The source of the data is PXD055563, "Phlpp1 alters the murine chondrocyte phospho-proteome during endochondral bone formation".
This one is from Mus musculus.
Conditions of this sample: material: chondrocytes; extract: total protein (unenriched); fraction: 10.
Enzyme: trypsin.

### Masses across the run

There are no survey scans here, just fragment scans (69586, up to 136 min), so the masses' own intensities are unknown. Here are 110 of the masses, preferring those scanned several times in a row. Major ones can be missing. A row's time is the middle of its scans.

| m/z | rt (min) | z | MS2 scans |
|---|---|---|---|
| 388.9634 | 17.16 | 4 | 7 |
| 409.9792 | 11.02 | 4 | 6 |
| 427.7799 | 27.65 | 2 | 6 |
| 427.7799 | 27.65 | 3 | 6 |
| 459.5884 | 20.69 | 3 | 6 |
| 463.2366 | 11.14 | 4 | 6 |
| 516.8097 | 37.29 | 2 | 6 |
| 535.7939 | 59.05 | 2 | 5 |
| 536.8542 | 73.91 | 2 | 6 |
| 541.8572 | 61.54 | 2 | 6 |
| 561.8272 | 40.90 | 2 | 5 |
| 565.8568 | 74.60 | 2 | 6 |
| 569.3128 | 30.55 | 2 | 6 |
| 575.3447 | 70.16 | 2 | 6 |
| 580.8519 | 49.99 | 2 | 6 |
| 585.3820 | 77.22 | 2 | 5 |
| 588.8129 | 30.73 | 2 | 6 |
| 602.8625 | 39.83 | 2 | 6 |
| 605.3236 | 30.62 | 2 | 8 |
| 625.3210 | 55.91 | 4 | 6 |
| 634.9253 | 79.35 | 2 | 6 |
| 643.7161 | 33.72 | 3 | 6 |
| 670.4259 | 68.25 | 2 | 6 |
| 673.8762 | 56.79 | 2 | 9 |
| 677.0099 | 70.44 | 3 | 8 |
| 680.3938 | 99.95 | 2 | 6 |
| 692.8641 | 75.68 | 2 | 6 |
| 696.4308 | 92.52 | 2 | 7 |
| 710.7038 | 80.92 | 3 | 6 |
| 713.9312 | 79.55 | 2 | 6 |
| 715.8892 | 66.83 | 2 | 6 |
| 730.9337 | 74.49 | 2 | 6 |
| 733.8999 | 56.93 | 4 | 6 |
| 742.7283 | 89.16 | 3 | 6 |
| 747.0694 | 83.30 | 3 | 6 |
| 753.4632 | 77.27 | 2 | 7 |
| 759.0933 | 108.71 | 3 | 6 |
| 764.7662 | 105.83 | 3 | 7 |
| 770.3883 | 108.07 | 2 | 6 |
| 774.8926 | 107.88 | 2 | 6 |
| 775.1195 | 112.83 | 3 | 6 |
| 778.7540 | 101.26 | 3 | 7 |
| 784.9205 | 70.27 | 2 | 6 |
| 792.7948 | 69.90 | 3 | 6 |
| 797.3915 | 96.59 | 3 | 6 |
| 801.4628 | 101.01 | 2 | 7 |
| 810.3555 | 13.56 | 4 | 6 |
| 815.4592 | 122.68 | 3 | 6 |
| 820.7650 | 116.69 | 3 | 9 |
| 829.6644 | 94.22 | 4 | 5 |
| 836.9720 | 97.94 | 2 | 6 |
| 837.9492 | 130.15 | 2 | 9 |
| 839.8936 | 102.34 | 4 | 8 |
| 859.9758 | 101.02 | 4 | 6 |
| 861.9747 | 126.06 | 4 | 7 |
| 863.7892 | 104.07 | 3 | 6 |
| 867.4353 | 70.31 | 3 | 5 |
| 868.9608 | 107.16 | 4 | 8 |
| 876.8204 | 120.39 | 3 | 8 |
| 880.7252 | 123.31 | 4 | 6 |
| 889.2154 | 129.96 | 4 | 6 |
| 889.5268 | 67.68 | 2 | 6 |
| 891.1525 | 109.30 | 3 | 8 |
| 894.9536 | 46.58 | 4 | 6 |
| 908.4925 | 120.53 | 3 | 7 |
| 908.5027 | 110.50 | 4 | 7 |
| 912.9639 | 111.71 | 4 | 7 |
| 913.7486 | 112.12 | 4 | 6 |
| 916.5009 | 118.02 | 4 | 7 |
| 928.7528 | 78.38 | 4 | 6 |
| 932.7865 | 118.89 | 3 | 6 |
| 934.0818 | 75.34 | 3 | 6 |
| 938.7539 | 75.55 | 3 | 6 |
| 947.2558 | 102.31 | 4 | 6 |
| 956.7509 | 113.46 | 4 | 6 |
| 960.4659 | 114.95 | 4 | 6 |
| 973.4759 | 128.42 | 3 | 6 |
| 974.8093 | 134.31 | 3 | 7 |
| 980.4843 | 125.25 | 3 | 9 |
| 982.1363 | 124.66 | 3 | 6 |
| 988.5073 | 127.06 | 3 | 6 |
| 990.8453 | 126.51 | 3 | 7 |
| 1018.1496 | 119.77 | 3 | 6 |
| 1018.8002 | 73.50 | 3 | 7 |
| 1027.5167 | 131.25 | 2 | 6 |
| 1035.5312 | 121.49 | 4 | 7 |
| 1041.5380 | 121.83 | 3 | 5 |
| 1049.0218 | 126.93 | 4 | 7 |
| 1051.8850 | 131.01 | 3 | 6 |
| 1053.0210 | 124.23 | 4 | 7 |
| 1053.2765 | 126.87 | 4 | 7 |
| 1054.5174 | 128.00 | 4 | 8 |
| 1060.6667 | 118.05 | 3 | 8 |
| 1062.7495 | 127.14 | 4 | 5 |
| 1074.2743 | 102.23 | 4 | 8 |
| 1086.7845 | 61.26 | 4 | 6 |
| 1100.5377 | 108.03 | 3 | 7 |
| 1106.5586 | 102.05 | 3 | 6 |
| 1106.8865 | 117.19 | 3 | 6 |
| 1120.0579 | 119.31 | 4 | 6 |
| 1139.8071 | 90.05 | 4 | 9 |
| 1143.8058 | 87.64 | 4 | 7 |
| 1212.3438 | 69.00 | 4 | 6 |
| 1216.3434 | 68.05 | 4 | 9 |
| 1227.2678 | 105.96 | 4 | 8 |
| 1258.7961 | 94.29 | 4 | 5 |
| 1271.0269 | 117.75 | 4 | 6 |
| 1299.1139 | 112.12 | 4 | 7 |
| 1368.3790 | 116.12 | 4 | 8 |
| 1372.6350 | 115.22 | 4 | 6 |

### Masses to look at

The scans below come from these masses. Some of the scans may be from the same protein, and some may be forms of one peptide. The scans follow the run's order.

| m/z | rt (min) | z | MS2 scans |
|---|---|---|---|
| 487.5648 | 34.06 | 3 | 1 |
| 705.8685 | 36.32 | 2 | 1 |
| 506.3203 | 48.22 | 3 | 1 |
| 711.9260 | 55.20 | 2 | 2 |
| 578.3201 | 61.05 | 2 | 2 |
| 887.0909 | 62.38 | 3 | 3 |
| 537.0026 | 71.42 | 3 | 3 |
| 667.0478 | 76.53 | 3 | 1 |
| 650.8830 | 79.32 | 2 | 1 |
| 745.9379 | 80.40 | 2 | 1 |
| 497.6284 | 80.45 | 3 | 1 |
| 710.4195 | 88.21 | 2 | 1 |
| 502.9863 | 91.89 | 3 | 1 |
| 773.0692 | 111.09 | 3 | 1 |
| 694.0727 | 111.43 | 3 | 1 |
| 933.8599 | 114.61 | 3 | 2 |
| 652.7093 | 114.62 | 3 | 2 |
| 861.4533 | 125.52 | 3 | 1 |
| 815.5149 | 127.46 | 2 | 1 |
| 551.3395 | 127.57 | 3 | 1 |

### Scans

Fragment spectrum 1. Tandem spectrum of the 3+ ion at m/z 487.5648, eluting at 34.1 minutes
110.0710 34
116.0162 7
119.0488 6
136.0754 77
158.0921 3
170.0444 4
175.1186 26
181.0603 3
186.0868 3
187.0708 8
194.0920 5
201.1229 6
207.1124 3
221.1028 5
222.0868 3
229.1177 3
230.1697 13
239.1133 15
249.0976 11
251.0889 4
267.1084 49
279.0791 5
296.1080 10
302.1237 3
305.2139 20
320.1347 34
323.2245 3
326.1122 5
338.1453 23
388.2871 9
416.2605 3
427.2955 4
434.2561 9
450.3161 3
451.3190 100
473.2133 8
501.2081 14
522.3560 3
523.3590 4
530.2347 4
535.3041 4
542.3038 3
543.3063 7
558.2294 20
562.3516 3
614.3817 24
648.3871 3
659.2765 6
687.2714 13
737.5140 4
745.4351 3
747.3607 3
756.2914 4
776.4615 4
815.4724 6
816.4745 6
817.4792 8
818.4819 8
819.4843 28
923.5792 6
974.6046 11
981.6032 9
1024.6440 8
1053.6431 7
Possible sequences:
  HEAYGEC[Carbamidomethyl]YK[TMTpro], probability 99%
Protein: Collagen alpha-2(VI) chain (Col6a2, Q02788)
Matched peaks: 110.0710 -> H immonium | 136.0754 -> Y immonium | 187.0708 -> int(GE) | 239.1133 -> a2 | 249.0976 -> b2-H2O | 267.1084 -> b2 | 305.2139 -> tag ion | 320.1347 -> b3-H2O | 338.1453 -> b3 | 451.3190 -> y1 | 473.2133 -> a4 | 501.2081 -> b4 | 530.2347 -> a5 | 558.2294 -> b5 | 614.3817 -> y2 | 659.2765 -> a6 | 687.2714 -> b6

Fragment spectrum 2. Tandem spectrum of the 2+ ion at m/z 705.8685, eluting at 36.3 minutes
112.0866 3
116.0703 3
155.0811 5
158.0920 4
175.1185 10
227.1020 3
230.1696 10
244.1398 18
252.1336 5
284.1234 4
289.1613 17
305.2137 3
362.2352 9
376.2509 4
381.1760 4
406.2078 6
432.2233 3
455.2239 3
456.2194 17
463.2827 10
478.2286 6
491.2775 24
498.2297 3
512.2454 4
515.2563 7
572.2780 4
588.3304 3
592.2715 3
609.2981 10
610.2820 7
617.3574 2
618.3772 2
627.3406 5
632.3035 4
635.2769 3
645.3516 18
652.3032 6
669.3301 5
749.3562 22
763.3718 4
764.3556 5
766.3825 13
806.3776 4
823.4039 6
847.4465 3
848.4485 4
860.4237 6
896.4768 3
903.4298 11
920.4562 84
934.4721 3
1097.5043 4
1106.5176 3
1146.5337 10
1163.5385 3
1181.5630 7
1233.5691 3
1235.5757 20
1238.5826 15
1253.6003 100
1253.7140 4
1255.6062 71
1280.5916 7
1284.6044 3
Possible sequences:
  [TMTpro]-GEPGPPGPEGGR, probability 99%
Protein: Collagen alpha-2(VI) chain (Col6a2, Q02788)
Matched peaks: 112.0866 -> R-NH3 immonium | 158.0920 -> y1-NH3 | 175.1185 -> y1 | 252.1336 -> int(PGP) | 284.1234 -> int(EPG) | 289.1613 -> y3 | 305.2137 -> tag ion | 362.2352 -> b1 | 381.1760 -> int(EPGP) | 406.2078 -> int(PGPPG) | 463.2827 -> a2 | 478.2286 -> int(PPGPE) | 491.2775 -> b2 | 498.2297 -> y5-NH3 | 515.2563 -> y5 | 572.2780 -> y6 | 588.3304 -> b3 | 617.3574 -> a4 | 627.3406 -> b4-H2O | 645.3516 -> b4 | 652.3032 -> y7-NH3 | 669.3301 -> y7 | 749.3562 -> y8-NH3 | 766.3825 -> y8 | 806.3776 -> y9-NH3 | 823.4039 -> y9 | 896.4768 -> b7 | 903.4298 -> y10-NH3 | 920.4562 -> y10

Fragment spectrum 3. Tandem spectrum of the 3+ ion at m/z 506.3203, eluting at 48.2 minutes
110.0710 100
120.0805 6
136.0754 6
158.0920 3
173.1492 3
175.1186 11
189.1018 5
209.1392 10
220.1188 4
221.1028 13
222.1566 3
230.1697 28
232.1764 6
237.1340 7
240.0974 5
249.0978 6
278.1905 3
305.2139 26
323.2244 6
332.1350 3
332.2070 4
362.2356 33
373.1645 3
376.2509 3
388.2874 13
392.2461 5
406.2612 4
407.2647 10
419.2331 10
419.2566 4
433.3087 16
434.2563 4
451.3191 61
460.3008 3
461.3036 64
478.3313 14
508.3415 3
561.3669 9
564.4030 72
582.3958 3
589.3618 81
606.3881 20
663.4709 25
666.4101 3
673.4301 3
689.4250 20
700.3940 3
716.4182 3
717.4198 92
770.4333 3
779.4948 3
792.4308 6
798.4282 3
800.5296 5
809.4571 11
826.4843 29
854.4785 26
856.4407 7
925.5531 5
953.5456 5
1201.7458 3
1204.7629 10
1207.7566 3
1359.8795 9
Possible sequences:
  [TMTpro]-GVQQHVLK[TMTpro], probability 99%
Protein: Ras GTPase-activating protein 1 (Rasa1, E9PYG6)
Matched peaks: 110.0710 -> H immonium | 209.1392 -> int(HV-CO) | 237.1340 -> int(HV) | 305.2139 -> tag ion | 362.2356 -> b1 | 419.2331 -> b5-NH3++ | 433.3087 -> a2 | 451.3191 -> y1 | 461.3036 -> b2 | 561.3669 -> a3 | 564.4030 -> y2 | 589.3618 -> b3 | 663.4709 -> y3 | 689.4250 -> a4 | 700.3940 -> b4-NH3 | 717.4198 -> b4 | 800.5296 -> y4 | 826.4843 -> a5 | 854.4785 -> b5 | 925.5531 -> a6 | 953.5456 -> b6

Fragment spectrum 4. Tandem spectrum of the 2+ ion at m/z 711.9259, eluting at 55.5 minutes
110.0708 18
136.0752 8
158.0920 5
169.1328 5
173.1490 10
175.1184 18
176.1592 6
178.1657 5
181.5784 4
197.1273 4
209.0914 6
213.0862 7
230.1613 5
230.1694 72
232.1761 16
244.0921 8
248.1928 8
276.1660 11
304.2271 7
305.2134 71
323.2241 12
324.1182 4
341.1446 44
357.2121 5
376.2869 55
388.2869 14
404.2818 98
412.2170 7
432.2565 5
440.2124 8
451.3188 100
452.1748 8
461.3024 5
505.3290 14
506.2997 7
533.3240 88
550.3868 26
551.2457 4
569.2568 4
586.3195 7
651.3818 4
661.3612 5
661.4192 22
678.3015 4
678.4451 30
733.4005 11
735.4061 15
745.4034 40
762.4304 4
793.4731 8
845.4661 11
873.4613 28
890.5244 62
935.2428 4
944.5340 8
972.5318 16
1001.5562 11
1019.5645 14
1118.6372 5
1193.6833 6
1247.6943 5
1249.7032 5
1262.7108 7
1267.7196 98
Possible sequences:
  [TMTpro]-VEPDQVK[TMTpro], probability 99%
Protein: Polypeptide N-acetylgalactosaminyltransferase 5 (Galnt5, Q8C102)
Matched peaks: 213.0862 -> int(PD) | 244.0921 -> int(DQ) | 305.2134 -> tag ion | 341.1446 -> int(PDQ) | 376.2869 -> a1 | 404.2818 -> b1 | 440.2124 -> int(PDQV) | 451.3188 -> y1 | 505.3290 -> a2 | 533.3240 -> b2 | 550.3868 -> y2 | 661.4192 -> y3-NH3 | 678.4451 -> y3 | 745.4034 -> b4 | 793.4731 -> y4 | 845.4661 -> a5 | 873.4613 -> b5 | 890.5244 -> y5 | 944.5340 -> a6 | 972.5318 -> b6 | 1001.5562 -> y6-H2O | 1019.5645 -> y6

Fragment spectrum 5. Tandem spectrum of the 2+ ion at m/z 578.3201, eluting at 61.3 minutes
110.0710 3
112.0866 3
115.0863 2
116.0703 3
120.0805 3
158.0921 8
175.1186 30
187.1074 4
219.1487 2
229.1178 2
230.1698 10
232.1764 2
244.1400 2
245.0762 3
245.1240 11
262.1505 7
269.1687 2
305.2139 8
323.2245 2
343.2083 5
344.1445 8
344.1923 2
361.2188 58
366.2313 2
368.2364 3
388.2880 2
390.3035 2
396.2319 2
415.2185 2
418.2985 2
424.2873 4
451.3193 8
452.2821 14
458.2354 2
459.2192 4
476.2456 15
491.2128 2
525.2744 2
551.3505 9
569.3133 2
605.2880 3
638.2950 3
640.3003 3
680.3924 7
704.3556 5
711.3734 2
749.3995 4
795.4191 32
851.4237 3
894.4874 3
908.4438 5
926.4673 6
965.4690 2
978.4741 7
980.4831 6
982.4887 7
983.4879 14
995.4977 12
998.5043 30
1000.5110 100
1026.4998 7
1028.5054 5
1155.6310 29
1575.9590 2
Possible sequences:
  [TMTpro]-FVEDVSR, probability 99%
Protein: Collagen alpha-2(VI) chain (Col6a2, Q02788)
Matched peaks: 112.0866 -> R-NH3 immonium | 120.0805 -> F immonium | 158.0921 -> y1-NH3 | 175.1186 -> y1 | 187.1074 -> int(VS) | 229.1178 -> int(VE) | 244.1400 -> y2-H2O | 245.0762 -> int(ED) | 245.1240 -> y2-NH3 | 262.1505 -> y2 | 305.2139 -> tag ion | 343.2083 -> y3-H2O | 344.1445 -> int(VED) | 344.1923 -> y3-NH3 | 361.2188 -> y3 | 424.2873 -> a1 | 452.2821 -> b1 | 458.2354 -> y4-H2O | 459.2192 -> y4-NH3 | 476.2456 -> y4 | 551.3505 -> b2 | 569.3133 -> precursor-H2O++ | 605.2880 -> y5 | 680.3924 -> b3 | 704.3556 -> y6 | 795.4191 -> b4 | 894.4874 -> b5 | 1155.6310 -> precursor

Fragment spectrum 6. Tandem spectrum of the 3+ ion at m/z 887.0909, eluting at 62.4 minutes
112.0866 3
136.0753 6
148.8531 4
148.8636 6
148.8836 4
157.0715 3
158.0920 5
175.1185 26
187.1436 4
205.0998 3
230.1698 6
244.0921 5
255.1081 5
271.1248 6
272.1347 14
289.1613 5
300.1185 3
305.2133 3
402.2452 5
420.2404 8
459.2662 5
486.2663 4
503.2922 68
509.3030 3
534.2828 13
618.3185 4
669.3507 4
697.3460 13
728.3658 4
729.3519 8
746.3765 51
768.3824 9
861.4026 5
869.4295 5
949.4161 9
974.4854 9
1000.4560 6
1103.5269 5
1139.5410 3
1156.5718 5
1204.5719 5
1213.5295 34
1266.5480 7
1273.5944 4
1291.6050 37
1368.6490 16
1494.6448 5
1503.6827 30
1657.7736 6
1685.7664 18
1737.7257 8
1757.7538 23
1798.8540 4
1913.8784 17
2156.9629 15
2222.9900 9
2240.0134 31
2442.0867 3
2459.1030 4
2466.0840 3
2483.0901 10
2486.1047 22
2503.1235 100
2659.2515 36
Possible sequences:
  [TMTpro]-N[Deamidated]NYATMRPDSTEIDQDTINR, probability 98%
Protein: Collagen alpha-2(VI) chain (Col6a2, Q02788)
Matched peaks: 112.0866 -> R-NH3 immonium | 136.0753 -> Y immonium | 158.0920 -> y1-NH3 | 175.1185 -> y1 | 244.0921 -> int(DQ) | 272.1347 -> y2-NH3 | 289.1613 -> y2 | 300.1185 -> int(PDS) | 305.2133 -> tag ion | 402.2452 -> y3 | 420.2404 -> b1 | 486.2663 -> y4-NH3 | 503.2922 -> y4 | 534.2828 -> b2 | 618.3185 -> y5 | 669.3507 -> a3 | 697.3460 -> b3 | 728.3658 -> y6-H2O | 729.3519 -> y6-NH3 | 746.3765 -> y6 | 768.3824 -> b4 | 861.4026 -> y7 | 869.4295 -> b5 | 974.4854 -> y8 | 1103.5269 -> y9 | 1139.5410 -> b7-NH3 | 1156.5718 -> b7 | 1204.5719 -> y10 | 1273.5944 -> y11-H2O | 1291.6050 -> y11 | 1368.6490 -> b9 | 1503.6827 -> y13 | 1657.7736 -> a12 | 1685.7664 -> b12 | 1798.8540 -> b13 | 1913.8784 -> b14 | 2156.9629 -> b16 | 2222.9900 -> y19-NH3 | 2240.0134 -> y19 | 2659.2515 -> precursor

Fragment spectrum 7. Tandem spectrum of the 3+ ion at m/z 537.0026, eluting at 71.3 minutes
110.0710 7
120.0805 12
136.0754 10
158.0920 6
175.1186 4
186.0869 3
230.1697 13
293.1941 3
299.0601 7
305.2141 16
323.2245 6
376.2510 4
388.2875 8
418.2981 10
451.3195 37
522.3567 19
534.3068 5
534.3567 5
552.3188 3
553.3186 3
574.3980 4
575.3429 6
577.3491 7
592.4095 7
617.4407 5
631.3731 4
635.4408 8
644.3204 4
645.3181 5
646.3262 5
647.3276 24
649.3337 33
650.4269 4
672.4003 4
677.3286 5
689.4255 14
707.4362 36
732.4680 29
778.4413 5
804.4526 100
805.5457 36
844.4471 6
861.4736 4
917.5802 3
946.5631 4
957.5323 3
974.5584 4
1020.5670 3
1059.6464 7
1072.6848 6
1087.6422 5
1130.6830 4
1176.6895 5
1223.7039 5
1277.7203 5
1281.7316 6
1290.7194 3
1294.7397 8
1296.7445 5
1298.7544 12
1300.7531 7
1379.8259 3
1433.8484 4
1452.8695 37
Possible sequences:
  QK[TMTpro]ENGLALK[TMTpro], probability 55%
  QK[TMTpro]ENGLLAK[TMTpro], probability 10%
  [TMTpro]-LRALAEEAK[TMTpro], probability 5%
  something else, probability 30%
Protein: 4'-phosphopantetheine phosphatase (Pank4, Q80YV4), if the peptide is right
Matched peaks (best match): 305.2141 -> tag ion | 451.3195 -> y1 | 635.4408 -> y3 | 672.4003 -> b3-H2O | 804.4526 -> b4 | 805.5457 -> y5 | 844.4471 -> b5-NH3 | 861.4736 -> b5 | 946.5631 -> a6 | 957.5323 -> b6-NH3 | 974.5584 -> b6

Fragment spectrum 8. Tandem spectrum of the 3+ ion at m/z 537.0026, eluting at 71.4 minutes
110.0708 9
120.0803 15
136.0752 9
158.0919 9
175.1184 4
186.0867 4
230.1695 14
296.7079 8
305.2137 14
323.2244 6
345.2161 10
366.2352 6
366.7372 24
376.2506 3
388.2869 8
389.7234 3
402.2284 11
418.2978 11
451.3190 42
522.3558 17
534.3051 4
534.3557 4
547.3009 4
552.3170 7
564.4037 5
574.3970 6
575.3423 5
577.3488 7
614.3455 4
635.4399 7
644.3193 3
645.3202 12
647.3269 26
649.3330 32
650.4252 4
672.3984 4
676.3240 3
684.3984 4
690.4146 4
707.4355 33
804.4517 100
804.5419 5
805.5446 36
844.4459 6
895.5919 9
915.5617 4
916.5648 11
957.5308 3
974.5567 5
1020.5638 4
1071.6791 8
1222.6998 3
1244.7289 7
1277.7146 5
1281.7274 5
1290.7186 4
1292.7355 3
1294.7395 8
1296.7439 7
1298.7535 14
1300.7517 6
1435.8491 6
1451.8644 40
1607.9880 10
Possible sequences:
  QK[TMTpro]ENGLALK[TMTpro], probability 98%
Protein: 4'-phosphopantetheine phosphatase (Pank4, Q80YV4)
Matched peaks: 305.2137 -> tag ion | 451.3190 -> y1 | 564.4037 -> y2 | 635.4399 -> y3 | 672.3984 -> b3-H2O | 690.4146 -> b3 | 804.4517 -> b4 | 805.5446 -> y5 | 844.4459 -> b5-NH3 | 957.5308 -> b6-NH3 | 974.5567 -> b6

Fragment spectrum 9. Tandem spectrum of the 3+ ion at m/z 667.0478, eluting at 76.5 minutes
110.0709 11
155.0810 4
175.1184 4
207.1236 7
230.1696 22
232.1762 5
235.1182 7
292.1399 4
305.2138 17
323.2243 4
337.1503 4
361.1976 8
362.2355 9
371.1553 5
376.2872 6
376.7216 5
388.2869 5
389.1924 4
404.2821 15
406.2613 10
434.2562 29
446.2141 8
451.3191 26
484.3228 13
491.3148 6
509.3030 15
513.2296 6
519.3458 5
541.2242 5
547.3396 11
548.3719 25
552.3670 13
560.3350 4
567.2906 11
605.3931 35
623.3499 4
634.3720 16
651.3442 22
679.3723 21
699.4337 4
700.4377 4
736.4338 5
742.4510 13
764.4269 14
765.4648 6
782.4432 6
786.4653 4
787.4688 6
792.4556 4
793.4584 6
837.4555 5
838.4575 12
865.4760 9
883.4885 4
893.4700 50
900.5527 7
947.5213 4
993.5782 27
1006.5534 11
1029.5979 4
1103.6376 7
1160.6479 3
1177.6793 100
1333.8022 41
Possible sequences:
  [TMTpro]-VSC[Carbamidomethyl]LEIPGPHGPK[TMTpro], probability 99%
Protein: Collagen alpha-2(VI) chain (Col6a2, Q02788)
Matched peaks: 110.0709 -> H immonium | 292.1399 -> int(GPH) | 305.2138 -> tag ion | 376.2872 -> a1 | 389.1924 -> int(PGPH) | 404.2821 -> b1 | 446.2141 -> int(PGPHG) | 451.3191 -> y1 | 491.3148 -> b2 | 548.3719 -> y2 | 605.3931 -> y3 | 623.3499 -> a3 | 651.3442 -> b3 | 736.4338 -> a4 | 742.4510 -> y4 | 764.4269 -> b4 | 865.4760 -> a5 | 893.4700 -> b5 | 993.5782 -> y7 | 1006.5534 -> b6

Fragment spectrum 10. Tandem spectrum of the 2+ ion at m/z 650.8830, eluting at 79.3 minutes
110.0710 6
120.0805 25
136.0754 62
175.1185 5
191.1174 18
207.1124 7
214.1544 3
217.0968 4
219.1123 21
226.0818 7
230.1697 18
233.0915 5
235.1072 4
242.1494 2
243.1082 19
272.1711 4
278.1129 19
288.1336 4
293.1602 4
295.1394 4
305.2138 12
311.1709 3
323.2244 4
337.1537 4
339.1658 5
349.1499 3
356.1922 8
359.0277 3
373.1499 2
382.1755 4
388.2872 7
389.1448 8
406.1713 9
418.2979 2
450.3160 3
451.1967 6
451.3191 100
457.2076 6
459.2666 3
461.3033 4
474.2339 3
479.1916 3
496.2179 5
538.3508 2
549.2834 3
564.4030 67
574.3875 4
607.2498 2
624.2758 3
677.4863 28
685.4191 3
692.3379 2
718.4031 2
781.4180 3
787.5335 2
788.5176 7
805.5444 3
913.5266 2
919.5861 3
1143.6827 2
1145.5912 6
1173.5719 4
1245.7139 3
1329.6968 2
Possible sequences:
  FAYNQLIK[TMTpro], probability 99%
Protein: Collagen alpha-2(VI) chain (Col6a2, Q02788)
Matched peaks: 120.0805 -> F immonium | 136.0754 -> Y immonium | 191.1174 -> a2 | 207.1124 -> int(AY-CO) | 214.1544 -> int(QL-CO) | 219.1123 -> b2 | 235.1072 -> int(AY) | 242.1494 -> int(QL) | 243.1082 -> int(NQ) | 278.1129 -> int(YN) | 305.2138 -> tag ion | 349.1499 -> int(AYN) | 356.1922 -> int(NQL) | 382.1755 -> b3 | 406.1713 -> int(YNQ) | 451.3191 -> y1 | 479.1916 -> b4-NH3 | 496.2179 -> b4 | 564.4030 -> y2 | 607.2498 -> b5-NH3 | 624.2758 -> b5 | 677.4863 -> y3 | 787.5335 -> y4-H2O | 788.5176 -> y4-NH3 | 805.5444 -> y4 | 919.5861 -> y5

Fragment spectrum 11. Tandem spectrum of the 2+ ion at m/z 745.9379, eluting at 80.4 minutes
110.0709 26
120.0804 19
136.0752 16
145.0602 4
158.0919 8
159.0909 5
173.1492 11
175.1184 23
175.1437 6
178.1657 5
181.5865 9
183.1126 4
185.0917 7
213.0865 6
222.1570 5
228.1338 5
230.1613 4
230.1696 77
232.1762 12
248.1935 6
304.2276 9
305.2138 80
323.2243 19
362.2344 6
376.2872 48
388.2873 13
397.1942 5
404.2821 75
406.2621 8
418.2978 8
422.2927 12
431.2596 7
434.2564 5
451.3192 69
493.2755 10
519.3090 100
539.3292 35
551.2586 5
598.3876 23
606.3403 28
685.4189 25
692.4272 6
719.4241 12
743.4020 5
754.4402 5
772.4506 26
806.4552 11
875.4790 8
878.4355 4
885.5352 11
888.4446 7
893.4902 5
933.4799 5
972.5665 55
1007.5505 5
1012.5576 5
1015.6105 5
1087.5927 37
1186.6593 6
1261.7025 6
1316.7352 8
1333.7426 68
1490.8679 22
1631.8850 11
Possible sequences:
  [TMTpro]-VN[Deamidated]SLSSFK[TMTpro], probability 99%
Protein: Collagen alpha-2(VI) chain (Col6a2, Q02788)
Matched peaks: 120.0804 -> F immonium | 305.2138 -> tag ion | 376.2872 -> a1 | 404.2821 -> b1 | 451.3192 -> y1 | 519.3090 -> b2 | 598.3876 -> y2 | 606.3403 -> b3 | 685.4189 -> y3 | 719.4241 -> b4 | 754.4402 -> y4-H2O | 772.4506 -> y4 | 806.4552 -> b5 | 875.4790 -> b6-H2O | 885.5352 -> y5 | 893.4902 -> b6 | 972.5665 -> y6 | 1087.5927 -> y7 | 1490.8679 -> precursor

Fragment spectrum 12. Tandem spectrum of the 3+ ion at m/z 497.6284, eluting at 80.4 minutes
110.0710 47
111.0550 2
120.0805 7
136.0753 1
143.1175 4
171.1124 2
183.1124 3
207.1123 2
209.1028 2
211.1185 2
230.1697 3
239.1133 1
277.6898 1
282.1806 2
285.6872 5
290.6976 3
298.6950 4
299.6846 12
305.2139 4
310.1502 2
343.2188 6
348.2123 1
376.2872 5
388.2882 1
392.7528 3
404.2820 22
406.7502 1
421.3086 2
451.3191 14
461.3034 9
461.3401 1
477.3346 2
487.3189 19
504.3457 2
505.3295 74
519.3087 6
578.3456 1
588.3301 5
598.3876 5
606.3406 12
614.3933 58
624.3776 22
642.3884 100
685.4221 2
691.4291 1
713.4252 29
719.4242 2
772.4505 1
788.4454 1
The same neutral mass as scan 11, in a different charge state and at about the same time. The peaks in common include scan 11's b1, b2, b3, b4, y1, y2, y3 and y4.
Possible sequences:
  [TMTpro]-VN[Deamidated]SLSSFK[TMTpro], probability 99%
Protein: Collagen alpha-2(VI) chain (Col6a2, Q02788)
Matched peaks: 120.0805 -> F immonium | 305.2139 -> tag ion | 376.2872 -> a1 | 404.2820 -> b1 | 451.3191 -> y1 | 519.3087 -> b2 | 578.3456 -> a3 | 588.3301 -> b3-H2O | 598.3876 -> y2 | 606.3406 -> b3 | 685.4221 -> y3 | 691.4291 -> a4 | 719.4242 -> b4 | 772.4505 -> y4 | 788.4454 -> b5-H2O

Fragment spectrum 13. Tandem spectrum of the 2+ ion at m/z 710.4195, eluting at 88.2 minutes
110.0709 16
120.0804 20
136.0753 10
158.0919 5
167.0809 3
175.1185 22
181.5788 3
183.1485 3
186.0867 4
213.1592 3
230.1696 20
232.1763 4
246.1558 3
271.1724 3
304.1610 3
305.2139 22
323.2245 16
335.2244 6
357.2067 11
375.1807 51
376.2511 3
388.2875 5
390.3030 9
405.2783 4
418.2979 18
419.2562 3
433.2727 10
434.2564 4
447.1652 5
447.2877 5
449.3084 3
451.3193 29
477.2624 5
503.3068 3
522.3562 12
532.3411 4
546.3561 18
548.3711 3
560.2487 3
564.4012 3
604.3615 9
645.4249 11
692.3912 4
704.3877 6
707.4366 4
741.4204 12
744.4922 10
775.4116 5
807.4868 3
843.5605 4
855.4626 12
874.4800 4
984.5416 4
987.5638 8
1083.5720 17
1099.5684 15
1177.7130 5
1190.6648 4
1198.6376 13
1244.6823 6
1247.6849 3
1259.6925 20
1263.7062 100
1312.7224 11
Possible sequences:
  [TMTpro]-QLVVVLC[Carbamidomethyl]ER, probability 99%
Protein: Nuclear pore complex protein Nup160 (Nup160, Q9Z0W3)
Matched peaks: 158.0919 -> y1-NH3 | 175.1185 -> y1 | 304.1610 -> y2 | 305.2139 -> tag ion | 405.2783 -> a1 | 433.2727 -> b1 | 447.1652 -> y3-NH3 | 546.3561 -> b2 | 560.2487 -> y4-NH3 | 645.4249 -> b3 | 744.4922 -> b4 | 775.4116 -> y6 | 843.5605 -> b5 | 874.4800 -> y7 | 987.5638 -> y8

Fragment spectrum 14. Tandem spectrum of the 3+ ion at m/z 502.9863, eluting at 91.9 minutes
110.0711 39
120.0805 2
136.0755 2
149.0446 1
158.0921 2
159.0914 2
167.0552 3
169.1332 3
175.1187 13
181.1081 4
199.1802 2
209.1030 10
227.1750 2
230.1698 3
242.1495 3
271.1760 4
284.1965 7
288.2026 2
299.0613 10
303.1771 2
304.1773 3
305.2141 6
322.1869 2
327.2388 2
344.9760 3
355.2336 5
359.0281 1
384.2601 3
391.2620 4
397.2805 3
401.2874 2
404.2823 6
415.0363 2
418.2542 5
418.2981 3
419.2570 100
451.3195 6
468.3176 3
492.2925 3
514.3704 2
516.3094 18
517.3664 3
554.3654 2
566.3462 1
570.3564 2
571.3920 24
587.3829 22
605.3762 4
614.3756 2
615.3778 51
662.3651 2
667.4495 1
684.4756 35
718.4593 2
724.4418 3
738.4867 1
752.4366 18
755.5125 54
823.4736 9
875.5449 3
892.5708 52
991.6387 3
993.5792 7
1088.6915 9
Possible sequences:
  [TMTpro]-NPVHAIGLLIR, probability 99%
Protein: Nuclear pore complex protein Nup160 (Nup160, Q9Z0W3)
Matched peaks: 110.0711 -> H immonium | 158.0921 -> y1-NH3 | 175.1187 -> y1 | 181.1081 -> int(HA-CO) | 199.1802 -> int(LL-CO) | 209.1030 -> int(HA) | 227.1750 -> int(LL) | 242.1495 -> int(AIG) | 271.1760 -> y2-NH3 | 284.1965 -> int(IGL) | 288.2026 -> y2 | 305.2141 -> tag ion | 322.1869 -> int(HAI) | 355.2336 -> int(AIGL) | 384.2601 -> y3-NH3 | 391.2620 -> a1 | 397.2805 -> int(IGLL) | 401.2874 -> y3 | 419.2570 -> b1 | 514.3704 -> y4 | 516.3094 -> b2 | 554.3654 -> y5-NH3 | 571.3920 -> y5 | 587.3829 -> a3 | 615.3778 -> b3 | 667.4495 -> y6-NH3 | 684.4756 -> y6 | 724.4418 -> a4 | 738.4867 -> y7-NH3 | 752.4366 -> b4 | 755.5125 -> y7 | 823.4736 -> b5 | 875.5449 -> y8-NH3 | 892.5708 -> y8 | 991.6387 -> y9 | 993.5792 -> b7 | 1088.6915 -> y10

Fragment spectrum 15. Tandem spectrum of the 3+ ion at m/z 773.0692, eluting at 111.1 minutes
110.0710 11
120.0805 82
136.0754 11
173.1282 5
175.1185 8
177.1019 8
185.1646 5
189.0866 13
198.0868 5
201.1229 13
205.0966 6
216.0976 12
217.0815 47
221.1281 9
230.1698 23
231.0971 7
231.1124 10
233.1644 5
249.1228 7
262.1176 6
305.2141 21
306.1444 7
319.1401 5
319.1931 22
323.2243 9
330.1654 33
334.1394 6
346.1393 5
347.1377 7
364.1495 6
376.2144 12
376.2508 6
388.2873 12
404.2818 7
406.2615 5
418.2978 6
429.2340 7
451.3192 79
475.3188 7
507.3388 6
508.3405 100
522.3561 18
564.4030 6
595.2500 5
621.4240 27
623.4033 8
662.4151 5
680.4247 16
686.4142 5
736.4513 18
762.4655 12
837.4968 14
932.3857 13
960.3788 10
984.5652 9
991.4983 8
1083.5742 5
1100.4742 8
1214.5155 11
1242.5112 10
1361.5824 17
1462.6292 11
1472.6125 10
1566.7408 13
Possible sequences:
  SELVTESQMQSIFTDIGK[TMTpro], probability 99%
Protein: Nuclear pore complex protein Nup160 (Nup160, Q9Z0W3)
Matched peaks: 120.0805 -> F immonium | 173.1282 -> int(VT-CO) | 189.0866 -> a2 | 198.0868 -> int(SQ-H2O) | 201.1229 -> int(VT) | 216.0976 -> int(SQ) | 217.0815 -> b2 | 221.1281 -> int(FT-CO) | 231.0971 -> int(TE) | 231.1124 -> int(FT-H2O) | 249.1228 -> int(FT) | 305.2141 -> tag ion | 330.1654 -> b3 | 346.1393 -> int(FTD-H2O) | 347.1377 -> int(SQM) | 364.1495 -> int(FTD) | 429.2340 -> b4 | 451.3192 -> y1 | 508.3405 -> y2 | 621.4240 -> y3 | 736.4513 -> y4 | 837.4968 -> y5 | 984.5652 -> y6

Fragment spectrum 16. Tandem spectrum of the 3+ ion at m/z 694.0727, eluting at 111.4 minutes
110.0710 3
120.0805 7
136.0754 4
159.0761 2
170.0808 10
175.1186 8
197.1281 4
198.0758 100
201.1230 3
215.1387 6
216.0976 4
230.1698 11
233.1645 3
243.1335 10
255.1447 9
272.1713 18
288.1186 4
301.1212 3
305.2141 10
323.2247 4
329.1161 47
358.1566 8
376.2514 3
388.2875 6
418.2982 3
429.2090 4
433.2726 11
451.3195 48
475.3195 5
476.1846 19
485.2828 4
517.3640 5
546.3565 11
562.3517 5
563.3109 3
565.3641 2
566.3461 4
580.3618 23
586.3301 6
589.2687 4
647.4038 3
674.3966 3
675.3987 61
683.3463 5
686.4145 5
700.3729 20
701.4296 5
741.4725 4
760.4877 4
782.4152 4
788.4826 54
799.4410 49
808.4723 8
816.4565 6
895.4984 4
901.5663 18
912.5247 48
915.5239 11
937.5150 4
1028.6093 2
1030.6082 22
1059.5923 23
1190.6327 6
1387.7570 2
Possible sequences:
  [TMTpro]-QIEILELEDLEK[TMTpro], probability 99%
Protein: Nuclear pore complex protein Nup160 (Nup160, Q9Z0W3)
Matched peaks: 305.2141 -> tag ion | 433.2726 -> b1 | 451.3195 -> y1 | 546.3565 -> b2 | 562.3517 -> y2-H2O | 580.3618 -> y2 | 647.4038 -> a3 | 675.3987 -> b3 | 760.4877 -> a4 | 788.4826 -> b4 | 808.4723 -> y4 | 901.5663 -> b5 | 937.5150 -> y5 | 1030.6082 -> b6 | 1387.7570 -> b9

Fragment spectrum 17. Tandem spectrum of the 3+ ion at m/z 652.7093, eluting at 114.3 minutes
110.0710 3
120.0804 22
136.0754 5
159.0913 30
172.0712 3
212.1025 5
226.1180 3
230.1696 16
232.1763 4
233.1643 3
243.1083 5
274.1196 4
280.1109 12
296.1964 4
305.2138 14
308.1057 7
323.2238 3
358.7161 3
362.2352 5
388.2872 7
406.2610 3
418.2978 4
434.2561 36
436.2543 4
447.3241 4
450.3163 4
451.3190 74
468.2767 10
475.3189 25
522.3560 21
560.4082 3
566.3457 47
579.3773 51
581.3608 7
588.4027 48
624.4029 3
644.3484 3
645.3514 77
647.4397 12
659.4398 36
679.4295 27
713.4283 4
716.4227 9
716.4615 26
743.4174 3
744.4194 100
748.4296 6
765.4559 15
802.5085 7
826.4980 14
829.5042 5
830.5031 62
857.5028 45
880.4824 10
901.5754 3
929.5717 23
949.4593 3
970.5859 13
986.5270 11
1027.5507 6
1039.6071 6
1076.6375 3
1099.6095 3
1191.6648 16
Possible sequences:
  [TMTpro]-GLLAGNVFDWGAK[TMTpro], probability 99%
Protein: 4'-phosphopantetheine phosphatase (Pank4, Q80YV4)
Matched peaks: 120.0804 -> F immonium | 159.0913 -> W immonium | 172.0712 -> int(GN) | 243.1083 -> int(AGN) | 305.2138 -> tag ion | 362.2352 -> b1 | 447.3241 -> a2 | 451.3190 -> y1 | 475.3189 -> b2 | 522.3560 -> y2 | 560.4082 -> a3 | 579.3773 -> y3 | 588.4027 -> b3 | 659.4398 -> b4 | 716.4615 -> b5 | 748.4296 -> y4-NH3 | 765.4559 -> y4 | 802.5085 -> a6 | 830.5031 -> b6 | 880.4824 -> y5 | 901.5754 -> a7 | 929.5717 -> b7 | 1027.5507 -> y6 | 1076.6375 -> b8 | 1191.6648 -> b9

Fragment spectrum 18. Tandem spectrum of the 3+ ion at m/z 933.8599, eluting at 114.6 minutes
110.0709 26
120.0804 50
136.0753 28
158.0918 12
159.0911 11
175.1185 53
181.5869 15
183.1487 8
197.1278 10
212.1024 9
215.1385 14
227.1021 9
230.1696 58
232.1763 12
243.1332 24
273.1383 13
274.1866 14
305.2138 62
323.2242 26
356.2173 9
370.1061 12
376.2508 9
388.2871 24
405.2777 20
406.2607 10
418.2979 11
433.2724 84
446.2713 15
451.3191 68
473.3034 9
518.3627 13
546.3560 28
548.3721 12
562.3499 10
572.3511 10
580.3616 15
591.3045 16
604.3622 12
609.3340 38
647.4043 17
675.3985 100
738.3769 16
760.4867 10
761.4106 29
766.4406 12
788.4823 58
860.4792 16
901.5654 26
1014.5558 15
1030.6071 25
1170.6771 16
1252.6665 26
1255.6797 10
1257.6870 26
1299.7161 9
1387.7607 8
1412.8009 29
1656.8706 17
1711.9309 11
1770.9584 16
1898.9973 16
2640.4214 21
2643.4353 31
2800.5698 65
Relative to scan 16, this peptide measures about 719.36 Da heavier. Shared peaks include scan 16's b1, b2, b3, b4, b5, b6 and b9. Moved by the same mass: scan 16's y1 to 1170.6771 (y7 here), y2 to 1299.7161 (y8 here), y5 to 1656.8706 (y11 here).
Possible sequences:
  [TMTpro]-QIEILELEDLEK[TMTpro]EYSLAR, probability 99%
Protein: Nuclear pore complex protein Nup160 (Nup160, Q9Z0W3)
Matched peaks: 136.0753 -> Y immonium | 158.0918 -> y1-NH3 | 175.1185 -> y1 | 215.1385 -> int(IE-CO) | 243.1332 -> int(IE) | 305.2138 -> tag ion | 356.2173 -> int(IEI) | 405.2777 -> a1 | 433.2724 -> b1 | 446.2713 -> y4 | 518.3627 -> a2 | 546.3560 -> b2 | 562.3499 -> int(EK[TMTpro]) | 609.3340 -> y5 | 647.4043 -> a3 | 675.3985 -> b3 | 738.3769 -> y6 | 760.4867 -> a4 | 788.4823 -> b4 | 901.5654 -> b5 | 1030.6071 -> b6 | 1170.6771 -> y7 | 1299.7161 -> y8 | 1387.7607 -> b9 | 1412.8009 -> y9 | 1656.8706 -> y11 | 1898.9973 -> y13

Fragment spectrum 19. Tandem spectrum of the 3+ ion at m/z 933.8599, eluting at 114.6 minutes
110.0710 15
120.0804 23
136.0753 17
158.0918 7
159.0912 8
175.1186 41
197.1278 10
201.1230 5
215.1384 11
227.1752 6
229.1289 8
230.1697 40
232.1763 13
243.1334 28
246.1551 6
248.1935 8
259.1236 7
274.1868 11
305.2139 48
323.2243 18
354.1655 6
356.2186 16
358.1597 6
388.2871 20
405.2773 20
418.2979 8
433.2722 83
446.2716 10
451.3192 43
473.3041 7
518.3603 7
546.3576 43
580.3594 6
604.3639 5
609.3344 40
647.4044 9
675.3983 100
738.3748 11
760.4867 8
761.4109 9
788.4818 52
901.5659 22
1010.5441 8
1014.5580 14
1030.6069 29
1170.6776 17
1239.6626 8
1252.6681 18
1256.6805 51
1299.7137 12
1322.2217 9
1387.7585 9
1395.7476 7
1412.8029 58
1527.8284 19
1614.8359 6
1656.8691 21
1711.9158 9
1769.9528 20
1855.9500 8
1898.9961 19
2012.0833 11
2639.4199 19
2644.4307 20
Same precursor as scan 18 and at about the same time. Recurring here: scan 18's y4, y5, y6, y7, y8, y9, y11 and y13.
Possible sequences:
  [TMTpro]-QIEILELEDLEK[TMTpro]EYSLAR, probability 99%
Protein: Nuclear pore complex protein Nup160 (Nup160, Q9Z0W3)
Matched peaks: 136.0753 -> Y immonium | 158.0918 -> y1-NH3 | 175.1186 -> y1 | 201.1230 -> int(SL) | 215.1384 -> int(IE-CO) | 227.1752 -> int(IL) | 229.1289 -> y2-NH3 | 243.1334 -> int(IE) | 246.1551 -> y2 | 305.2139 -> tag ion | 356.2186 -> int(IEI) | 358.1597 -> int(LED) | 405.2773 -> a1 | 433.2722 -> b1 | 446.2716 -> y4 | 518.3603 -> a2 | 546.3576 -> b2 | 609.3344 -> y5 | 647.4044 -> a3 | 675.3983 -> b3 | 738.3748 -> y6 | 760.4867 -> a4 | 788.4818 -> b4 | 901.5659 -> b5 | 1030.6069 -> b6 | 1170.6776 -> y7 | 1299.7137 -> y8 | 1387.7585 -> b9 | 1412.8029 -> y9 | 1527.8284 -> y10 | 1656.8691 -> y11 | 1769.9528 -> y12 | 1898.9961 -> y13 | 2012.0833 -> y14

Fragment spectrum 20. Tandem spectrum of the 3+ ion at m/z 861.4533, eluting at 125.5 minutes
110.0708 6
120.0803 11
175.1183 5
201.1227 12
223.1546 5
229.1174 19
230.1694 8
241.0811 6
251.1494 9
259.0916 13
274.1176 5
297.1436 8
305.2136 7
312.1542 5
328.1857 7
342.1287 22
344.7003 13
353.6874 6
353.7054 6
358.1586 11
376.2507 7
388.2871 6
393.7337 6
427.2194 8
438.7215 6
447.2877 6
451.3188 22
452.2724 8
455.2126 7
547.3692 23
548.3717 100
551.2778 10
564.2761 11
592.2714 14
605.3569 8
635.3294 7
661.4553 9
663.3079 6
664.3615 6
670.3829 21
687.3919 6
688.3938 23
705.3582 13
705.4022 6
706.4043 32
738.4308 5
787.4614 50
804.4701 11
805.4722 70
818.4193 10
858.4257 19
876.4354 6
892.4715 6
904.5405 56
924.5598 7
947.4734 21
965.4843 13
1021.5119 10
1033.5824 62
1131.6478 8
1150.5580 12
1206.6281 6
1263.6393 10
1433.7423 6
Possible sequences:
  [TMTpro]-NSEATSALAGLLEEEVLSTTSR, probability 90%
Protein: WD repeat-containing protein 35 (Wdr35, Q8BND3)
Matched peaks: 175.1183 -> y1 | 305.2136 -> tag ion | 551.2778 -> y5 | 635.3294 -> b3 | 664.3615 -> y6 | 876.4354 -> b6-H2O | 892.4715 -> y8 | 947.4734 -> b7-H2O | 965.4843 -> b7 | 1021.5119 -> y9 | 1150.5580 -> y10 | 1206.6281 -> b10 | 1263.6393 -> y11 | 1433.7423 -> y13
Apparently also in the isolation window: [TMTpro]-AAGTTVVEVEEIVDIGSFAPEDIHIPK[TMTpro] [z=4] - 447.2877 -> b2 | 451.3188 -> y1 | 548.3717 -> y2 | 605.3569 -> b4 | 661.4553 -> y3 | 706.4043 -> b5 | 805.4722 -> b6 | 904.5405 -> b7 | 1033.5824 -> b8

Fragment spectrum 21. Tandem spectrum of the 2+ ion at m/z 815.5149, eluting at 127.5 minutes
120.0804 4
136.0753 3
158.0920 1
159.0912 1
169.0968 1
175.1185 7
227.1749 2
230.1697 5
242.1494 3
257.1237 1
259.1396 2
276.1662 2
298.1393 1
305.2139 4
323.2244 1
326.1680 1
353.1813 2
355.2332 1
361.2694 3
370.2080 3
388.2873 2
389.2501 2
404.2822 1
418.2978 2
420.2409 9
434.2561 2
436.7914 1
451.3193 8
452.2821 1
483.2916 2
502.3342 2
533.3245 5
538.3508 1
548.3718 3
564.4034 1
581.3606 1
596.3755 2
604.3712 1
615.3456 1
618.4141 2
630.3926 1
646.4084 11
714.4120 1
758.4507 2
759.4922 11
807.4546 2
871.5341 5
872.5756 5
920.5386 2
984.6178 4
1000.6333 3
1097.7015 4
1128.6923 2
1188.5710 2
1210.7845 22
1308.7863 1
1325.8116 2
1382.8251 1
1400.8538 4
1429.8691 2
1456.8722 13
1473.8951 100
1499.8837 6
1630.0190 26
Possible sequences:
  [TMTpro]-DLLILQQLLTR, probability 99%
Protein: Nuclear pore complex protein Nup160 (Nup160, Q9Z0W3)
Matched peaks: 158.0920 -> y1-NH3 | 175.1185 -> y1 | 259.1396 -> y2-NH3 | 276.1662 -> y2 | 305.2139 -> tag ion | 355.2332 -> int(ILQ) | 370.2080 -> int(LQQ) | 389.2501 -> y3 | 420.2409 -> b1 | 483.2916 -> int(ILQQ) | 502.3342 -> y4 | 533.3245 -> b2 | 618.4141 -> a3 | 630.3926 -> y5 | 646.4084 -> b3 | 758.4507 -> y6 | 759.4922 -> b4 | 871.5341 -> y7 | 872.5756 -> b5 | 984.6178 -> y8 | 1000.6333 -> b6 | 1097.7015 -> y9 | 1128.6923 -> b7 | 1210.7845 -> y10 | 1630.0190 -> precursor

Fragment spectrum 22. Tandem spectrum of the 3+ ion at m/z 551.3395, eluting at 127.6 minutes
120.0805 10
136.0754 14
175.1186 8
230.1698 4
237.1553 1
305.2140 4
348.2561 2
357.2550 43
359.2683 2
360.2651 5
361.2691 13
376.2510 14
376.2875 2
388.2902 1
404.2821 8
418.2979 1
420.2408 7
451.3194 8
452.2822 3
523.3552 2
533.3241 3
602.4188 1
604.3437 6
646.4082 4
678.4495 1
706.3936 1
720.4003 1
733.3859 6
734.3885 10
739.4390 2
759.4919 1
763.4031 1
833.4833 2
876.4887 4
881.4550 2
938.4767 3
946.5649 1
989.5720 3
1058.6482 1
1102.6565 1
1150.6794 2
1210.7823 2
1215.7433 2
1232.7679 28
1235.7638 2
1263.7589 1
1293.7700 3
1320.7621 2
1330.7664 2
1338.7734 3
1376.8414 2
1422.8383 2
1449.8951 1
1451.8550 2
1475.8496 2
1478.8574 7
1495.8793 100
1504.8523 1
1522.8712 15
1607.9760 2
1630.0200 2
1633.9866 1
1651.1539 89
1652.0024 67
Possible sequences: not identified

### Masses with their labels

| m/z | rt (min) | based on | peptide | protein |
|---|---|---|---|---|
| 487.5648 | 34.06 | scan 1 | HEAYGEC[Carbamidomethyl]YK[TMTpro] | Col6a2 |
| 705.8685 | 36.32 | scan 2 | [TMTpro]-GEPGPPGPEGGR | Col6a2 |
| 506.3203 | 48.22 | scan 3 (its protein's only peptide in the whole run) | [TMTpro]-GVQQHVLK[TMTpro] | Rasa1 (rests on one peptide) |
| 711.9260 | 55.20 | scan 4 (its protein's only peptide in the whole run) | [TMTpro]-VEPDQVK[TMTpro] | Galnt5 (rests on one peptide) |
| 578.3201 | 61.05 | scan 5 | [TMTpro]-FVEDVSR | Col6a2 |
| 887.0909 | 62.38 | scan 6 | [TMTpro]-N[Deamidated]NYATMRPDSTEIDQDTINR | Col6a2 |
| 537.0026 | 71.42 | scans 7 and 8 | QK[TMTpro]ENGLALK[TMTpro] | Pank4 |
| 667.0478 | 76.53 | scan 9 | [TMTpro]-VSC[Carbamidomethyl]LEIPGPHGPK[TMTpro] | Col6a2 |
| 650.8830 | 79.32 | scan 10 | FAYNQLIK[TMTpro] | Col6a2 |
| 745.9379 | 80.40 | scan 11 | [TMTpro]-VN[Deamidated]SLSSFK[TMTpro] | Col6a2 |
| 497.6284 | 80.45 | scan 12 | [TMTpro]-VN[Deamidated]SLSSFK[TMTpro] | Col6a2 |
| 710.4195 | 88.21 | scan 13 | [TMTpro]-QLVVVLC[Carbamidomethyl]ER | Nup160 |
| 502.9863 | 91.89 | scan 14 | [TMTpro]-NPVHAIGLLIR | Nup160 |
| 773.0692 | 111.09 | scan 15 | SELVTESQMQSIFTDIGK[TMTpro] | Nup160 |
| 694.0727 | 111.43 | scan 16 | [TMTpro]-QIEILELEDLEK[TMTpro] | Nup160 |
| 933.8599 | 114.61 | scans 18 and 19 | [TMTpro]-QIEILELEDLEK[TMTpro]EYSLAR | Nup160 |
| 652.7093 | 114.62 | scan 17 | [TMTpro]-GLLAGNVFDWGAK[TMTpro] | Pank4 |
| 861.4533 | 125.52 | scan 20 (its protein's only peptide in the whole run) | [TMTpro]-NSEATSALAGLLEEEVLSTTSR | Wdr35 (rests on one peptide) |
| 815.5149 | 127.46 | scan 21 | [TMTpro]-DLLILQQLLTR | Nup160 |
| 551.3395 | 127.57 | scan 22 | unlabelled | - |

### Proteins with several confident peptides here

- Scans 1, 2, 5, 6, 9, 10, 11 and 12: 7 peptides of Collagen alpha-2(VI) chain (Col6a2, Q02788). These scans cover residues 229-248, 255-276, 543-554, 696-703, 724-731 and 870-876 of its 1034 residues.
- Scans 8 and 17: 2 peptides of 4'-phosphopantetheine phosphatase (Pank4, Q80YV4). These scans cover residues 528-536 and 560-572 of its 820 residues. Scan 7 may belong here too.
- Scans 13, 14, 15, 16, 18, 19 and 21: 6 peptides of Nuclear pore complex protein Nup160 (Nup160, Q9Z0W3). These scans cover residues 141-158, 633-643, 699-709, 1002-1010 and 1140-1157 of its 1402 residues.